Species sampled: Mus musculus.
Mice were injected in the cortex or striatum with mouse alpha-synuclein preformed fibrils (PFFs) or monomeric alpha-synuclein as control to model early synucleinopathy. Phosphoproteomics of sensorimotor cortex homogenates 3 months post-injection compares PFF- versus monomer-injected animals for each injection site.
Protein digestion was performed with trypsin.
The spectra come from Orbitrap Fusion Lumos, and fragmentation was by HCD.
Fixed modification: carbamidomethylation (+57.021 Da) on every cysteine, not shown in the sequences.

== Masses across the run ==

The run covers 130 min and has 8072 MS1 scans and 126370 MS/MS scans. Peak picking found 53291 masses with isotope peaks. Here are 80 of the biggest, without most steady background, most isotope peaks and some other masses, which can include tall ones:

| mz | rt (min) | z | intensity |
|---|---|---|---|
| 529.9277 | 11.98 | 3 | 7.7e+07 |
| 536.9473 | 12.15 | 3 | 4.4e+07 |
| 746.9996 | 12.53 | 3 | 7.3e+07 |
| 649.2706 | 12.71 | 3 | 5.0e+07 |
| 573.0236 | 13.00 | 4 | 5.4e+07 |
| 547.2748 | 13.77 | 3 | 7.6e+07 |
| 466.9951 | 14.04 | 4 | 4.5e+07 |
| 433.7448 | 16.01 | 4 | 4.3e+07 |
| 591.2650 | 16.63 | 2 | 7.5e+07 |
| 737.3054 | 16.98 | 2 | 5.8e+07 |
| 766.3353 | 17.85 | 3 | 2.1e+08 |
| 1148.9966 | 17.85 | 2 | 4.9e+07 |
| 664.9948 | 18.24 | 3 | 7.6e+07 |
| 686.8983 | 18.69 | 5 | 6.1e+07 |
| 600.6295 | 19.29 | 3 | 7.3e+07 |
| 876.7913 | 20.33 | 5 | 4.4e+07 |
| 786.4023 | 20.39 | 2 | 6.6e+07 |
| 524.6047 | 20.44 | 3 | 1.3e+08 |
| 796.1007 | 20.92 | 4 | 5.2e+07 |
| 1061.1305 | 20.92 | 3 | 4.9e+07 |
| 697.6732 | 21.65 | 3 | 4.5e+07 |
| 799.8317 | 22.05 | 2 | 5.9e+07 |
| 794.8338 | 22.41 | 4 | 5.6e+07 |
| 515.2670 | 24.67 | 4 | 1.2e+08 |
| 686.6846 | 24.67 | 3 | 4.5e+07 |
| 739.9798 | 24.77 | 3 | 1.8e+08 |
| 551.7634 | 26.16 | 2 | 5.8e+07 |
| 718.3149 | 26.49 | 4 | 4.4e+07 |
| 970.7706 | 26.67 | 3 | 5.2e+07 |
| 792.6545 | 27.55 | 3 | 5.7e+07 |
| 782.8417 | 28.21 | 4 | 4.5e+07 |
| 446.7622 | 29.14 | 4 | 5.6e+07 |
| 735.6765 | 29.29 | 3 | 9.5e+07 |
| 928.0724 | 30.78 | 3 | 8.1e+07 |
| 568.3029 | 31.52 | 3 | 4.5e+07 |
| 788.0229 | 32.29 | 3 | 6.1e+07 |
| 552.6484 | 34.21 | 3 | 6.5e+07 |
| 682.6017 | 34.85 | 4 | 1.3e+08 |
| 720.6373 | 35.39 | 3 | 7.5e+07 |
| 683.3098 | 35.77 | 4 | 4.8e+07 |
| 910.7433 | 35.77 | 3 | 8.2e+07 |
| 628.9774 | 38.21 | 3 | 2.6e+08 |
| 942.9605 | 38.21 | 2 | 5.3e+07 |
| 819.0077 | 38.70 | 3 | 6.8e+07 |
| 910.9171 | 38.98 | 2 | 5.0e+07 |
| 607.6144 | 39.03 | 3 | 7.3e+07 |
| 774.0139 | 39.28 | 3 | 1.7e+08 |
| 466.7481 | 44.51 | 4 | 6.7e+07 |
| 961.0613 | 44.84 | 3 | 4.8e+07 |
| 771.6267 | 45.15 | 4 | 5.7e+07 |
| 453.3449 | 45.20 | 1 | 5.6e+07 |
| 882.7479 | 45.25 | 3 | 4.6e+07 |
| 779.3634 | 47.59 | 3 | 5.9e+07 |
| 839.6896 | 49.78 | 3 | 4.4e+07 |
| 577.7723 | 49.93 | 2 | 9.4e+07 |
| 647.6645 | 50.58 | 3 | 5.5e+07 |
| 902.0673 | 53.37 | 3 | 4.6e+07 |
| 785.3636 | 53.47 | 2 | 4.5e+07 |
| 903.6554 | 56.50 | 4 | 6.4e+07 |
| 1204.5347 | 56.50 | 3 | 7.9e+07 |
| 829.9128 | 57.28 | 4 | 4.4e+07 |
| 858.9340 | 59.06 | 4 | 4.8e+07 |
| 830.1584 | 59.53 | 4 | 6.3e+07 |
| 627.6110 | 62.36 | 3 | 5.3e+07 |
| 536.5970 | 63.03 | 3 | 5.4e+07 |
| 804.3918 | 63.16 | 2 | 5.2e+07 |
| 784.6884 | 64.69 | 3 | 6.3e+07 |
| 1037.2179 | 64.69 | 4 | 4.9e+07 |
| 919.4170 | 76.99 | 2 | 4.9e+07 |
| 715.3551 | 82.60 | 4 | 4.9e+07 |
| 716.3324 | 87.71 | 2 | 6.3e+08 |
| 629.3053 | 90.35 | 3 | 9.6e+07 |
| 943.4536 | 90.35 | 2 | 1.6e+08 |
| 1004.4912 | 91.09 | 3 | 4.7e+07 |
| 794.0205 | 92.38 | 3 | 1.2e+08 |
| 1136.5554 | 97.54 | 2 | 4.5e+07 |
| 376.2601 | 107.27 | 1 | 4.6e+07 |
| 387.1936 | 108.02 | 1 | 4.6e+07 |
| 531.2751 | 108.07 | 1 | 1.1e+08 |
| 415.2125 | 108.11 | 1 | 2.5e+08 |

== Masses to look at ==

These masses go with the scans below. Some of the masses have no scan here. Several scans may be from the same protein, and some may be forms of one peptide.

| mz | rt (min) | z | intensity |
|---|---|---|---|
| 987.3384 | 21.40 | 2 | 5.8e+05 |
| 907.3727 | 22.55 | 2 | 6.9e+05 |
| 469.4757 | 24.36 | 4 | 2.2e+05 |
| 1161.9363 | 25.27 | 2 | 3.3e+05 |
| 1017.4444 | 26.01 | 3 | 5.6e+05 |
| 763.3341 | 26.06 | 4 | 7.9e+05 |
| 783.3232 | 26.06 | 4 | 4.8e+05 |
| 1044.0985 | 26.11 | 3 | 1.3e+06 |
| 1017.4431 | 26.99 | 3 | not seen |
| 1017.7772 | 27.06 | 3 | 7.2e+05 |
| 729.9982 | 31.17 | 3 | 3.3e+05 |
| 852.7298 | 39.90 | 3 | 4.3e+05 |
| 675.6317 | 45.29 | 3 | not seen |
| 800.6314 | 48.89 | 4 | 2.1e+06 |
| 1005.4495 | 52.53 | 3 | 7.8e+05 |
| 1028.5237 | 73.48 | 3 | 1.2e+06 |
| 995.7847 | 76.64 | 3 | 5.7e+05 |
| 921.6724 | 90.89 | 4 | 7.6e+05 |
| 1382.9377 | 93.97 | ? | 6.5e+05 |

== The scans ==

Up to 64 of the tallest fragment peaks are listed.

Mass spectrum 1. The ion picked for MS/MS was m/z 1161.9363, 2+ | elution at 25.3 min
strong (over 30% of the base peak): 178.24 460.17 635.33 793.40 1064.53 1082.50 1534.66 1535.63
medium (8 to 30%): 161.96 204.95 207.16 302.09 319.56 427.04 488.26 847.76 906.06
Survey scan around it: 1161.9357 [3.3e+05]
Peak assignments: {"y4": 488.26, "y5": 635.33, "y7": 793.40, "y10": 1082.50, "y15-H3PO4": 1534.66}
Proposed peptide: ACSAGEDPNGS[Phospho]DSSDSAFQNAR
Conf.: tentative
From: Prickle-like protein 2 (Prickle2, Q80Y24), if the peptide is right

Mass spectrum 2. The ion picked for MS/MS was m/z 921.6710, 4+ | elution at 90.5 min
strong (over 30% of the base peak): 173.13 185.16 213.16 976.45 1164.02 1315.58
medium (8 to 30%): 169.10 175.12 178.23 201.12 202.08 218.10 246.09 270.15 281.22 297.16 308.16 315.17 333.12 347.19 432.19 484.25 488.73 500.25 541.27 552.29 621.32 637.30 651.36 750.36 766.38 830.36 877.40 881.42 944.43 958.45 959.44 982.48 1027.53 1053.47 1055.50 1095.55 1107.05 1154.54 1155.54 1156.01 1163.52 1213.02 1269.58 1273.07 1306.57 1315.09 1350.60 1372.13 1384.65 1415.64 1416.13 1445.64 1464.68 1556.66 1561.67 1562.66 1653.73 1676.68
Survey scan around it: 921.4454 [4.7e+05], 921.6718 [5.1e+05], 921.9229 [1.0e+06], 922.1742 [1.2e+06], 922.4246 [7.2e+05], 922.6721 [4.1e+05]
Peak assignments: {"y3": 347.19, "y4": 484.25, "y5": 621.32, "y6": 750.36, "y8": 976.45, "y8^2": 488.73, "b2": 213.16, "y8-H2O": 958.45, "y11-H3PO4^2": 637.30, "y13-H3PO4": 1445.64, "y17-H3PO4^2": 944.43, "y21-H3PO4^2": 1163.52, "y24-H3PO4^2": 1315.09, "y27-H3PO4^2": 1464.68, "a2": 185.16, "LSN-H2O internal": 297.16, "LSN internal": 315.17, "SNM internal": 333.12, "SNMV internal": 432.19, "PFGHL internal": 552.29, "PFGHLV internal": 651.36, "y21-H3PO4^2 isotope": 1164.02, "y24-H3PO4^2 isotope": 1315.58}
Proposed peptide: VILSNMVSISSEPFGHLVDDGDIS[Phospho]DPEEHHAEK
Conf.: fairly confident
From: EARP and GARP complex-interacting protein 1 (Eipr1, Q8K0G5)

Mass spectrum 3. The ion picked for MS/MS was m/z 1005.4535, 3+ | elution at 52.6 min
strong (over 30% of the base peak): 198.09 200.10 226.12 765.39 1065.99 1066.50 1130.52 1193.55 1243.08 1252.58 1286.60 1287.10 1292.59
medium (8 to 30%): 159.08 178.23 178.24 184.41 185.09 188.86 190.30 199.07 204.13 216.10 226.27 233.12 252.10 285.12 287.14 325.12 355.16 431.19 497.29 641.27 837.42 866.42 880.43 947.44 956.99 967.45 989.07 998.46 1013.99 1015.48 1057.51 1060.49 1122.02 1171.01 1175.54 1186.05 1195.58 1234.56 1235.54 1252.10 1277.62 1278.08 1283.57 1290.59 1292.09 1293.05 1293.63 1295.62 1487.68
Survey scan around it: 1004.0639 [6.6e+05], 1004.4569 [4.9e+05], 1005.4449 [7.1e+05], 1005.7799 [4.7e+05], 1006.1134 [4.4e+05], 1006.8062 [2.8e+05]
Peak assignments: {"y7": 765.39, "y8": 880.43, "y9": 967.45, "y11": 1193.55, "y23^2": 1292.09, "b3": 216.10, "b5": 431.19, "y2-H2O": 159.08, "y11-H2O": 1175.54, "y14-H3PO4": 1487.68, "y19-H3PO4^2": 1015.48, "y20-H3PO4^2": 1065.99, "y21-H3PO4^2": 1130.52, "y21-NH3^2": 1171.01, "y22-H2O^2": 1234.56, "y23-H3PO4^2": 1243.08, "y23-NH3^2": 1283.57, "y24-H3PO4^2": 1286.60, "b3-H2O": 198.09, "SAQ internal": 287.14, "PQE internal": 355.16, "y20-H3PO4^2 isotope": 1066.50, "y24-H3PO4^2 isotope": 1287.10, "y23^2 isotope": 1292.59}
Proposed peptide: GSAQSPQETGEISRPQS[Phospho]PESDRDIFGAS at M+1
Conf.: fairly confident
Other candidates: GSAQSPQETGEIS[Phospho]RPQSPESDRDIFGAS at M+1, doubtful
From: Voltage-gated delayed rectifier potassium channel KCNH1 (Kcnh1, Q60603)

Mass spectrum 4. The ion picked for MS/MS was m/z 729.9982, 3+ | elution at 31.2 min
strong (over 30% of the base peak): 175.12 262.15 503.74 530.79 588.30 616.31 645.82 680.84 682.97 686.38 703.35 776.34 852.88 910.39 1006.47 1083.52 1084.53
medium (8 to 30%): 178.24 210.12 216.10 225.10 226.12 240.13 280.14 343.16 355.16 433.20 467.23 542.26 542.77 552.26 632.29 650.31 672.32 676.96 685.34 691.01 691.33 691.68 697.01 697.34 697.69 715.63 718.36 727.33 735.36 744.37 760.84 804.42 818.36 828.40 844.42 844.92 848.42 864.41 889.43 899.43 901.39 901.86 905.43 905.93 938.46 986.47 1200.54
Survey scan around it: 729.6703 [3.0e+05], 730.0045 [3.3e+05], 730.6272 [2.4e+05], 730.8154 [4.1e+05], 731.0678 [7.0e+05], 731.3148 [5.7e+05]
Peak assignments: {"y1": 175.12, "y2": 262.15, "y6": 616.31, "y7": 776.34, "y8": 889.43, "y9": 986.47, "y10": 1083.52, "y10^2": 542.26, "b3": 280.14, "y4-NH3^2": 216.10, "y15-NH3^2": 852.88, "y17-H3PO4^2": 905.43, "b7-NH3": 718.36, "b8-H2O": 804.42, "b10-H3PO4": 1006.47, "b10-H3PO4^2": 503.74, "b11-H3PO4^2": 552.26, "precursor-H3PO4^3": 697.01, "PAA internal": 240.13, "precursor-H3PO4^3 isotope": 697.34, "y17-H3PO4^2 isotope": 905.93, "y10 isotope": 1084.53}
Proposed peptide: AAHDALRSDS[Phospho]PPLCPAADSR at M+1
Conf.: tentative
Other candidates: AAHDALRS[Phospho]DSPPLCPAADSR at M+1, doubtful
From: Pro-neuregulin-2, membrane-bound isoform (Nrg2, P56974)

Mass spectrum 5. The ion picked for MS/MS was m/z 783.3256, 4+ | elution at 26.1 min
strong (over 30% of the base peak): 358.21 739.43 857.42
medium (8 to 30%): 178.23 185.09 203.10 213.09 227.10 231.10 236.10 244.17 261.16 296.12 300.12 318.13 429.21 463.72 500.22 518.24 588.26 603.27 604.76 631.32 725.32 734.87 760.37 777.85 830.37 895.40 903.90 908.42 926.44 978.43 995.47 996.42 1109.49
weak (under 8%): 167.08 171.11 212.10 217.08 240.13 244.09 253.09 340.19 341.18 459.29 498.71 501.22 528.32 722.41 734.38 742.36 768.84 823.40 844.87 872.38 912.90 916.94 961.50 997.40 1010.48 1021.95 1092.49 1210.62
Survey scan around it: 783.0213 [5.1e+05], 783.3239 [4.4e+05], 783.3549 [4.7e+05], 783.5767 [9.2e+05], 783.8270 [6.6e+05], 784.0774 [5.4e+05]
Peak assignments: {"y2": 261.16, "y3": 358.21, "y4": 518.24, "y5": 631.32, "y6": 760.37, "y7": 857.42, "y7^2": 429.21, "y10^2": 604.76, "b10^2": 498.71, "b11": 1109.49, "b15^2": 777.85, "y3-NH3": 341.18, "y4-NH3": 501.22, "y6-H2O": 742.36, "y8-H3PO4": 926.44, "y8-H3PO4^2": 463.72, "b3-H2O": 296.12, "b15-H2O^2": 768.84, "b18-H3PO4^2": 912.90, "a2": 171.11, "SET-H2O internal": 300.12, "SET internal": 318.13, "PEIC internal": 500.22}
Proposed peptide: TPDGGHSSQEIKSETSS[Phospho]NPSS[Phospho]PEICPNK
Conf.: doubtful
Other candidates: TPDGGHSSQEIKSETS[Phospho]SNPSS[Phospho]PEICPNK, doubtful; TPDGGHSSQEIKS[Phospho]ETSSNPSS[Phospho]PEICPNK, doubtful; TPDGGHSSQEIKSET[Phospho]SSNPSS[Phospho]PEICPNK, doubtful
From: Rap1 GTPase-activating protein 2 (Rap1gap2, Q5SVL6)

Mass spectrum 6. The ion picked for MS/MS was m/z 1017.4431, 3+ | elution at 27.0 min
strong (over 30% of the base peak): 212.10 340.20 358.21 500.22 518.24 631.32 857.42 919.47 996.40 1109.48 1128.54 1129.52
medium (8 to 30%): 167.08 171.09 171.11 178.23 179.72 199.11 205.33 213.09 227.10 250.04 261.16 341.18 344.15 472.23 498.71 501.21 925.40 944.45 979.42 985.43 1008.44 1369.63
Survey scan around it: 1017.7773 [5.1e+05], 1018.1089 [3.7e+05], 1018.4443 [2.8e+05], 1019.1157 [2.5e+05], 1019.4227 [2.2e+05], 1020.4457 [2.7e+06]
Peak assignments: {"y2": 261.16, "y3": 358.21, "y4": 518.24, "y5": 631.32, "y7": 857.42, "y8": 944.45, "y10": 1128.54, "b2": 199.11, "b10": 996.40, "b11": 1109.48, "y3-H2O": 340.20, "y3-NH3": 341.18, "y4-NH3": 501.21, "a2": 171.11, "NP internal": 212.10, "PD internal": 213.09, "PE internal": 227.10}
Proposed peptide: TPDGGHSSQEIKSETSS[Phospho]NPSSPEICPNK
Conf.: doubtful
Other candidates: TPDGGHSSQEIKSETS[Phospho]SNPSSPEICPNK, doubtful; TPDGGHSSQEIKS[Phospho]ETSSNPSSPEICPNK, doubtful; TPDGGHSSQEIKSET[Phospho]SSNPSSPEICPNK, doubtful
From: Rap1 GTPase-activating protein 2 (Rap1gap2, Q5SVL6)

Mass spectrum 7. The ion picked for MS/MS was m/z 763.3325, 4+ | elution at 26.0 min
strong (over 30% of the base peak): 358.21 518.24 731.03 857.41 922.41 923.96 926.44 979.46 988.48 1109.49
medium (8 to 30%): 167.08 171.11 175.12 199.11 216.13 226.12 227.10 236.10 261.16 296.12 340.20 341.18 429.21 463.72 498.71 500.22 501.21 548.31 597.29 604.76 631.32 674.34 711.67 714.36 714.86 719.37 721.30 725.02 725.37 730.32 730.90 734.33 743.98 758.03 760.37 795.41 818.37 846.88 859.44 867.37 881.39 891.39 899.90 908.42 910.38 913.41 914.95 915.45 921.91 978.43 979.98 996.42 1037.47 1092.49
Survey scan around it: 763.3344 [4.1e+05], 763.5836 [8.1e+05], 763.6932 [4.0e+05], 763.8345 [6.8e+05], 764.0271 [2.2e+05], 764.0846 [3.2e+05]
Peak assignments: {"y2": 261.16, "y3": 358.21, "y4": 518.24, "y5": 631.32, "y6": 760.37, "y7": 857.41, "y7^2": 429.21, "y10^2": 604.76, "y19^2": 1092.49, "b2": 199.11, "b9": 867.37, "b10": 996.42, "b10^2": 498.71, "b11": 1109.49, "b18^2": 921.91, "y3-H2O": 340.20, "y3-NH3": 341.18, "y4-NH3": 501.21, "y8-H3PO4": 926.44, "y8-H3PO4^2": 463.72, "y17-H3PO4^2": 922.41, "b3-H2O": 296.12, "b8-H2O": 721.30, "b18-NH3^2": 913.41, "a2": 171.11, "PEIC internal": 500.22}
Proposed peptide: TPDGGHSSQEIKSETSSNPSS[Phospho]PEICPNK
Conf.: fairly confident
From: Rap1 GTPase-activating protein 2 (Rap1gap2, Q5SVL6)

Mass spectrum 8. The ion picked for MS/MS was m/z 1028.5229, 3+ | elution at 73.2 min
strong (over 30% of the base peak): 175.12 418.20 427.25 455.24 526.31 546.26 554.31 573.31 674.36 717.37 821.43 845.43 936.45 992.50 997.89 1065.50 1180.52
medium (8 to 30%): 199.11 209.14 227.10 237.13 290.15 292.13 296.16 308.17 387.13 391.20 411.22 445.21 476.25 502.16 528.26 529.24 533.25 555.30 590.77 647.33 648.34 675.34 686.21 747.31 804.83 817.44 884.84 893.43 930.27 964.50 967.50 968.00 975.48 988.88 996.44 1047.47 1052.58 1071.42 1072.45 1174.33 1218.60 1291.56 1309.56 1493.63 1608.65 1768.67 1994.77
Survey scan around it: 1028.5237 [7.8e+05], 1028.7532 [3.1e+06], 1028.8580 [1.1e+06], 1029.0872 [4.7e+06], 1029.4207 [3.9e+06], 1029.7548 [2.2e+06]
Peak assignments: {"y4": 476.25, "y5": 573.31, "y10": 1052.58, "y5-H2O": 555.30, "b10-NH3^2": 528.26, "b18-H3PO4^2": 967.50, "b18-H3PO4^2 isotope": 968.00}
Proposed peptide: KQELANSSDVTLPDRPLS[Phospho]PPLTAPPTMK
Conf.: tentative
Other candidates: TQHPTDANATSSRSHAIFQIFVKQQDR, doubtful
From: Rap1 GTPase-activating protein 2 (Rap1gap2, Q5SVL6), if the peptide is right

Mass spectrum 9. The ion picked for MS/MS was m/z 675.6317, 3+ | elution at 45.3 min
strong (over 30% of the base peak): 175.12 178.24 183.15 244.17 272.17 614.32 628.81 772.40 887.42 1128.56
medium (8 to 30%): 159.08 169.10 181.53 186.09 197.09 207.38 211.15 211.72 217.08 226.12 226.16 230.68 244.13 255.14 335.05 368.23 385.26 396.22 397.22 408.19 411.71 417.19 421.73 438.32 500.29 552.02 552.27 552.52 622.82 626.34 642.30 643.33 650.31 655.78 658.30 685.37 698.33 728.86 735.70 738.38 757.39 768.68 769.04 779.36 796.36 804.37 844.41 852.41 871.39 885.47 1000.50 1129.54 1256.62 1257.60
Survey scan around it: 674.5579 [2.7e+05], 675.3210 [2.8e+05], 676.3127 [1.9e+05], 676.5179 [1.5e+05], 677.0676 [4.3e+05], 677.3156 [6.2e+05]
Peak assignments: {"y1": 175.12, "y2": 272.17, "y3": 385.26, "y4": 500.29, "y5": 614.32, "y6": 685.37, "y7": 772.40, "y8": 887.42, "y9": 1000.50, "y2-NH3": 255.14, "y3-NH3": 368.23, "b2-H2O": 197.09}
Proposed peptide: [Acetyl]-ATDDKSS[Phospho]PTLDSANDLPR
Conf.: leaning
Other candidates: [Acetyl]-ATDDKS[Phospho]SPTLDSANDLPR, doubtful; [Acetyl]-ATDDKSSPT[Phospho]LDSANDLPR, doubtful; [Acetyl]-AT[Phospho]DDKSSPTLDSANDLPR, doubtful
From: 1-phosphatidylinositol 3-phosphate 5-kinase (Pikfyve, Q9Z1T6)

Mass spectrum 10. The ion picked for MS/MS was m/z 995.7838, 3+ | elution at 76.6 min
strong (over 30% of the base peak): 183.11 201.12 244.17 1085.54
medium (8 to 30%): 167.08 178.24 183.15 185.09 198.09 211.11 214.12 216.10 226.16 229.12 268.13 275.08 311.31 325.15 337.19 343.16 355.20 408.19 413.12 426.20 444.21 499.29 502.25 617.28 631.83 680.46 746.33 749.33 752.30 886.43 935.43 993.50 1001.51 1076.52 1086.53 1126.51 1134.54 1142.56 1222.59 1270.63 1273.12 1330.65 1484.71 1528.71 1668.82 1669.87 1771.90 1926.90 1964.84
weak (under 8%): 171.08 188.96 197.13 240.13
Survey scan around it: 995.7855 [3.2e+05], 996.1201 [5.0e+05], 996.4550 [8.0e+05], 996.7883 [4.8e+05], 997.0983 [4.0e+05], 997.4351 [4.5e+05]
Peak assignments: {"y2": 244.17, "y4": 502.25, "y5": 617.28, "y6": 746.33, "y11": 1330.65, "y12^2": 749.33, "y16^2": 935.43, "y20^2": 1134.54, "b2": 229.12, "b3": 343.16, "b4": 444.21, "y2-H2O": 226.16, "y3-H2O": 355.20, "y16-H3PO4": 1771.90, "y16-H3PO4^2": 886.43, "y18-H3PO4^2": 993.50, "y20-H3PO4^2": 1085.54, "y21-H3PO4^2": 1142.56, "y22-H3PO4^2": 1222.59, "y23-H3PO4^2": 1273.12, "b2-H2O": 211.11, "b3-H2O": 325.15, "b4-H2O": 426.20, "a2": 201.12, "PS-H2O internal": 167.08, "PS internal": 185.09, "NT-H2O internal": 198.09, "VN internal": 214.12, "NT internal": 216.10, "CN internal": 275.08}
Proposed peptide: EVNTCNPSTITGTLS[Phospho]RLSLDEDEEPK
Conf.: tentative
Other candidates: EVNTCNPSTITGTLSRLS[Phospho]LDEDEEPK, tentative; EVNTCNPSTIT[Phospho]GTLSRLSLDEDEEPK, doubtful; EVNTCNPSTITGT[Phospho]LSRLSLDEDEEPK, doubtful
From: Adhesion G protein-coupled receptor B2 (Adgrb2, Q8CGM1)

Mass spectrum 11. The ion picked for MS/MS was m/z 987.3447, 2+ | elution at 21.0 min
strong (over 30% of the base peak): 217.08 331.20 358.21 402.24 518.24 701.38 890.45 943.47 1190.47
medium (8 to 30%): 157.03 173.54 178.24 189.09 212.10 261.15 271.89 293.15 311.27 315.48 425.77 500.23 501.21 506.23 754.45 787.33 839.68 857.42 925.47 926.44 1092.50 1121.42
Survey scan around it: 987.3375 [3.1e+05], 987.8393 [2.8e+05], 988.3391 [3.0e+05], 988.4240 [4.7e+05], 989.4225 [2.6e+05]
Peak assignments: {"y2": 261.15, "y3": 358.21, "y4": 518.24, "y7": 857.42, "b2": 217.08, "y4-H2O": 500.23, "y4-NH3": 501.21, "y8-H3PO4": 926.44, "y10-H2O": 1190.47, "a2": 189.09}
Proposed peptide: SETS[Phospho]S[Phospho]NPSS[Phospho]PEICPNK
Conf.: doubtful
Other candidates: SETSS[Phospho]NPS[Phospho]S[Phospho]PEICPNK, doubtful; SET[Phospho]SS[Phospho]NPSS[Phospho]PEICPNK, doubtful; SETS[Phospho]SNPS[Phospho]S[Phospho]PEICPNK, doubtful
From: Rap1 GTPase-activating protein 2 (Rap1gap2, Q5SVL6), if the peptide is right

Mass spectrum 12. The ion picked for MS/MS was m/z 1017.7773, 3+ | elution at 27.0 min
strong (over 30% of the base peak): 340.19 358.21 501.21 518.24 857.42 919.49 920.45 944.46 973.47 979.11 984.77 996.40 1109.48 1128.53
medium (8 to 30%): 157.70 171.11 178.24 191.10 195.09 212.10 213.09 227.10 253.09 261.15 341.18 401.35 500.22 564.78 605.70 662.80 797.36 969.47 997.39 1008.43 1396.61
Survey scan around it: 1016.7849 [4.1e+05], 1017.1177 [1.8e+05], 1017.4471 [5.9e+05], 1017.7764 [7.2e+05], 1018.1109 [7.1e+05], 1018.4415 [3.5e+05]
Peak assignments: {"y2": 261.15, "y3": 358.21, "y4": 518.24, "y7": 857.42, "y8": 944.46, "y10": 1128.53, "y10^2": 564.78, "b10": 996.40, "b11": 1109.48, "b13^2": 662.80, "y3-NH3": 341.18, "y4-NH3": 501.21, "a2": 171.11, "precursor-H3PO4^3": 984.77, "NP internal": 212.10, "PD internal": 213.09, "PE internal": 227.10, "PEI internal": 340.19}
Proposed peptide: TPDGGHSSQEIKSETSS[Phospho]NPSSPEICPNK at M+1
Conf.: doubtful
Other candidates: TPDGGHSSQEIKSETS[Phospho]SNPSSPEICPNK at M+1, doubtful; TPDGGHSSQEIKS[Phospho]ETSSNPSSPEICPNK at M+1, doubtful; TPDGGHSSQEIKSET[Phospho]SSNPSSPEICPNK at M+1, doubtful
From: Rap1 GTPase-activating protein 2 (Rap1gap2, Q5SVL6)

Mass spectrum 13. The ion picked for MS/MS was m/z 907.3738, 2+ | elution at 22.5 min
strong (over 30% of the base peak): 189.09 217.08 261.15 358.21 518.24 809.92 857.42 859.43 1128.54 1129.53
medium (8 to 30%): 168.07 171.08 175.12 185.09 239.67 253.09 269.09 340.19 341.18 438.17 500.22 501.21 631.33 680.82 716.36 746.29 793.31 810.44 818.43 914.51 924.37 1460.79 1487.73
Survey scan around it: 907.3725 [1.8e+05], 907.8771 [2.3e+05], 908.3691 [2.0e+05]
Peak assignments: {"y2": 261.15, "y3": 358.21, "y4": 518.24, "y5": 631.33, "y7": 857.42, "y10": 1128.54, "b2": 217.08, "y3-NH3": 341.18, "y4-NH3": 501.21, "a2": 189.09, "PS internal": 185.09}
Proposed peptide: SETS[Phospho]SNPSSPEICPNK
Conf.: tentative
Other candidates: SET[Phospho]SSNPSSPEICPNK, doubtful; SETSS[Phospho]NPSSPEICPNK, doubtful
From: Rap1 GTPase-activating protein 2 (Rap1gap2, Q5SVL6)

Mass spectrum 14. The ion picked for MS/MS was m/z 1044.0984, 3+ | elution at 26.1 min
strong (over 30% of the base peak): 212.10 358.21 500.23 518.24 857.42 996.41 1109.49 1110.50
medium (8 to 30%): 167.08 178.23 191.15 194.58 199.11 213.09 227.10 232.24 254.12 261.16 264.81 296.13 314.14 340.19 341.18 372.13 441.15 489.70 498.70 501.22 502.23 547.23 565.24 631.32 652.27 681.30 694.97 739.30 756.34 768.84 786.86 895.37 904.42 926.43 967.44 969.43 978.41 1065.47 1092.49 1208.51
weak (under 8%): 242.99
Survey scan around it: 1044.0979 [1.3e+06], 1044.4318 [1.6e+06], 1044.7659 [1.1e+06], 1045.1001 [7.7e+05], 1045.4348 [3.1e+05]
Peak assignments: {"y2": 261.16, "y3": 358.21, "y4": 518.24, "y5": 631.32, "y7": 857.42, "y10": 1208.51, "b2": 199.11, "b3": 314.14, "b6": 565.24, "b7": 652.27, "b8": 739.30, "b10": 996.41, "b10^2": 498.70, "b11": 1109.49, "y3-NH3": 341.18, "y4-NH3": 501.22, "y8-H3PO4": 926.43, "b3-H2O": 296.13, "b6-H2O": 547.23, "b10-H2O^2": 489.70, "NP internal": 212.10, "PD internal": 213.09, "PE internal": 227.10, "CPN internal": 372.13}
Proposed peptide: TPDGGHSSQEIKSETSS[Phospho]NPSS[Phospho]PEICPNK
Conf.: doubtful
Other candidates: TPDGGHSSQEIKS[Phospho]ETSSNPSS[Phospho]PEICPNK, doubtful; TPDGGHSSQEIKSET[Phospho]SSNPSS[Phospho]PEICPNK, doubtful; TPDGGHSSQEIKSETS[Phospho]SNPSS[Phospho]PEICPNK, doubtful
From: Rap1 GTPase-activating protein 2 (Rap1gap2, Q5SVL6)

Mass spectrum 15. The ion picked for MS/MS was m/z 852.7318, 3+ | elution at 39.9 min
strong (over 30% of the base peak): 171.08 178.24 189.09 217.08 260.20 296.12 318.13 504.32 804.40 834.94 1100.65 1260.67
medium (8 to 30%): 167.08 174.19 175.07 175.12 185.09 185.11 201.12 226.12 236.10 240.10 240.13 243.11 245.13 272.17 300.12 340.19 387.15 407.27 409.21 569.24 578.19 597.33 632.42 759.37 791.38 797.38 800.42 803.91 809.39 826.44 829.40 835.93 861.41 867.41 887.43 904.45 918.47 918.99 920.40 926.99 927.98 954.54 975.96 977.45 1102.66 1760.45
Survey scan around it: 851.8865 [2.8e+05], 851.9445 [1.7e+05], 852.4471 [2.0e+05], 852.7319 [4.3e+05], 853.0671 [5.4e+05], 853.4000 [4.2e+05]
Peak assignments: {"y2": 260.20, "y3": 407.27, "y4": 504.32, "y5": 632.42, "y9": 1100.65, "y10": 1260.67, "y13^2": 800.42, "y16^2": 975.96, "b2": 217.08, "b3": 318.13, "y14-H3PO4^2": 834.94, "y16-H3PO4^2": 926.99, "b3-H2O": 300.12, "b4-H2O": 387.15, "a2": 189.09, "PS-H2O internal": 167.08, "SS internal": 175.07, "PS internal": 185.09, "PF internal": 245.13, "PSS[Phospho]PE internal": 578.19}
Proposed peptide: SETSSNPSS[Phospho]PEICPNKEKPFIK
Conf.: fairly confident
From: Rap1 GTPase-activating protein 2 (Rap1gap2, Q5SVL6)

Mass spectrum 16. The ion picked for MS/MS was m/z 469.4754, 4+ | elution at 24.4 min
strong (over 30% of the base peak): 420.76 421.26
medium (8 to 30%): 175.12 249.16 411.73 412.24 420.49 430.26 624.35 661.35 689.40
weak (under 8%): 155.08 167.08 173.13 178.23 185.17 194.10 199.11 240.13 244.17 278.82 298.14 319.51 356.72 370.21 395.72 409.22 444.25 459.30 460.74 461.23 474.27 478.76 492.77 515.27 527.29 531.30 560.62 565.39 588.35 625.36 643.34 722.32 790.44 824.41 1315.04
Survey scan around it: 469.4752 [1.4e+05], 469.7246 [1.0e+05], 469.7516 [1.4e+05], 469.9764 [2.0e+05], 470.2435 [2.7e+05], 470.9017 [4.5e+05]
Peak assignments: {"y1": 175.12, "y4": 459.30, "y5": 588.35, "y6": 689.40, "y7": 790.44, "y7^2": 395.72, "y8^2": 444.25, "b6": 722.32, "y9-H3PO4^2": 478.76, "b6-H3PO4": 624.35, "a2": 185.17}
Proposed peptide: VIRS[Phospho]ADVS[Phospho]PTTEGVKR
Conf.: confident
From: Tripartite motif-containing protein 2 (Trim2, Q9ESN6)

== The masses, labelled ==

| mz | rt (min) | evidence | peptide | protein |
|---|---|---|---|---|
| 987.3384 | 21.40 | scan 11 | SETS[Phospho]S[Phospho]NPSS[Phospho]PEICPNK (only a guess) | Rap1gap2, if the peptide is right |
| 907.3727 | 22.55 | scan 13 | SETS[Phospho]SNPSSPEICPNK (site uncertain) | Rap1gap2 |
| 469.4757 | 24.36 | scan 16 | VIRS[Phospho]ADVS[Phospho]PTTEGVKR | Trim2 |
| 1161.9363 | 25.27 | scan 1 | ACSAGEDPNGS[Phospho]DSSDSAFQNAR (uncertain) | Prickle2, if the peptide is right |
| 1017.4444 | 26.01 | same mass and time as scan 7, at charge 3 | TPDGGHSSQEIKSETSSNPSS[Phospho]PEICPNK | Rap1gap2 |
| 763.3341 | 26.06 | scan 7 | TPDGGHSSQEIKSETSSNPSS[Phospho]PEICPNK | Rap1gap2 |
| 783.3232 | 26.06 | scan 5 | TPDGGHSSQEIKSETSS[Phospho]NPSS[Phospho]PEICPNK (site uncertain) | Rap1gap2 |
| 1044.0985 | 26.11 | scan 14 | TPDGGHSSQEIKSETSS[Phospho]NPSS[Phospho]PEICPNK (site uncertain) | Rap1gap2 |
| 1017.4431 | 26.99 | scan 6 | TPDGGHSSQEIKSETSS[Phospho]NPSSPEICPNK (site uncertain) | Rap1gap2 |
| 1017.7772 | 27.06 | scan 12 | TPDGGHSSQEIKSETSS[Phospho]NPSSPEICPNK at M+1 (site uncertain) | Rap1gap2 |
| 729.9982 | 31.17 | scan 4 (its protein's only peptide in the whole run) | AAHDALRSDS[Phospho]PPLCPAADSR at M+1 (site uncertain) | Nrg2 (rests on one peptide) |
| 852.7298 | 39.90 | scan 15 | SETSSNPSS[Phospho]PEICPNKEKPFIK | Rap1gap2 |
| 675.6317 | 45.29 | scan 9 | [Acetyl]-ATDDKSS[Phospho]PTLDSANDLPR (site uncertain) | Pikfyve |
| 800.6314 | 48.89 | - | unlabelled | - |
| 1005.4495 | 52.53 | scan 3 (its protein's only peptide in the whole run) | GSAQSPQETGEISRPQS[Phospho]PESDRDIFGAS at M+1 (site uncertain) | Kcnh1 (rests on one peptide) |
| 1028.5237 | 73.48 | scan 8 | KQELANSSDVTLPDRPLS[Phospho]PPLTAPPTMK (only a guess) | Rap1gap2, if the peptide is right |
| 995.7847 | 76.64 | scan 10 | EVNTCNPSTITGTLS[Phospho]RLSLDEDEEPK (site uncertain) | Adgrb2 |
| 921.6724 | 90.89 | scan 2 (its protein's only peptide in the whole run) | VILSNMVSISSEPFGHLVDDGDIS[Phospho]DPEEHHAEK | Eipr1 (rests on one peptide) |
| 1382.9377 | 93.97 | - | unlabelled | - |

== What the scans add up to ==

- Scans 5, 6, 7, 12, 13, 14 and 15: 3 peptides of Rap1 GTPase-activating protein 2 (Rap1gap2, Q5SVL6). These scans cover residues 574-607 of its 712 residues. Scans 8 and 11 may belong here too.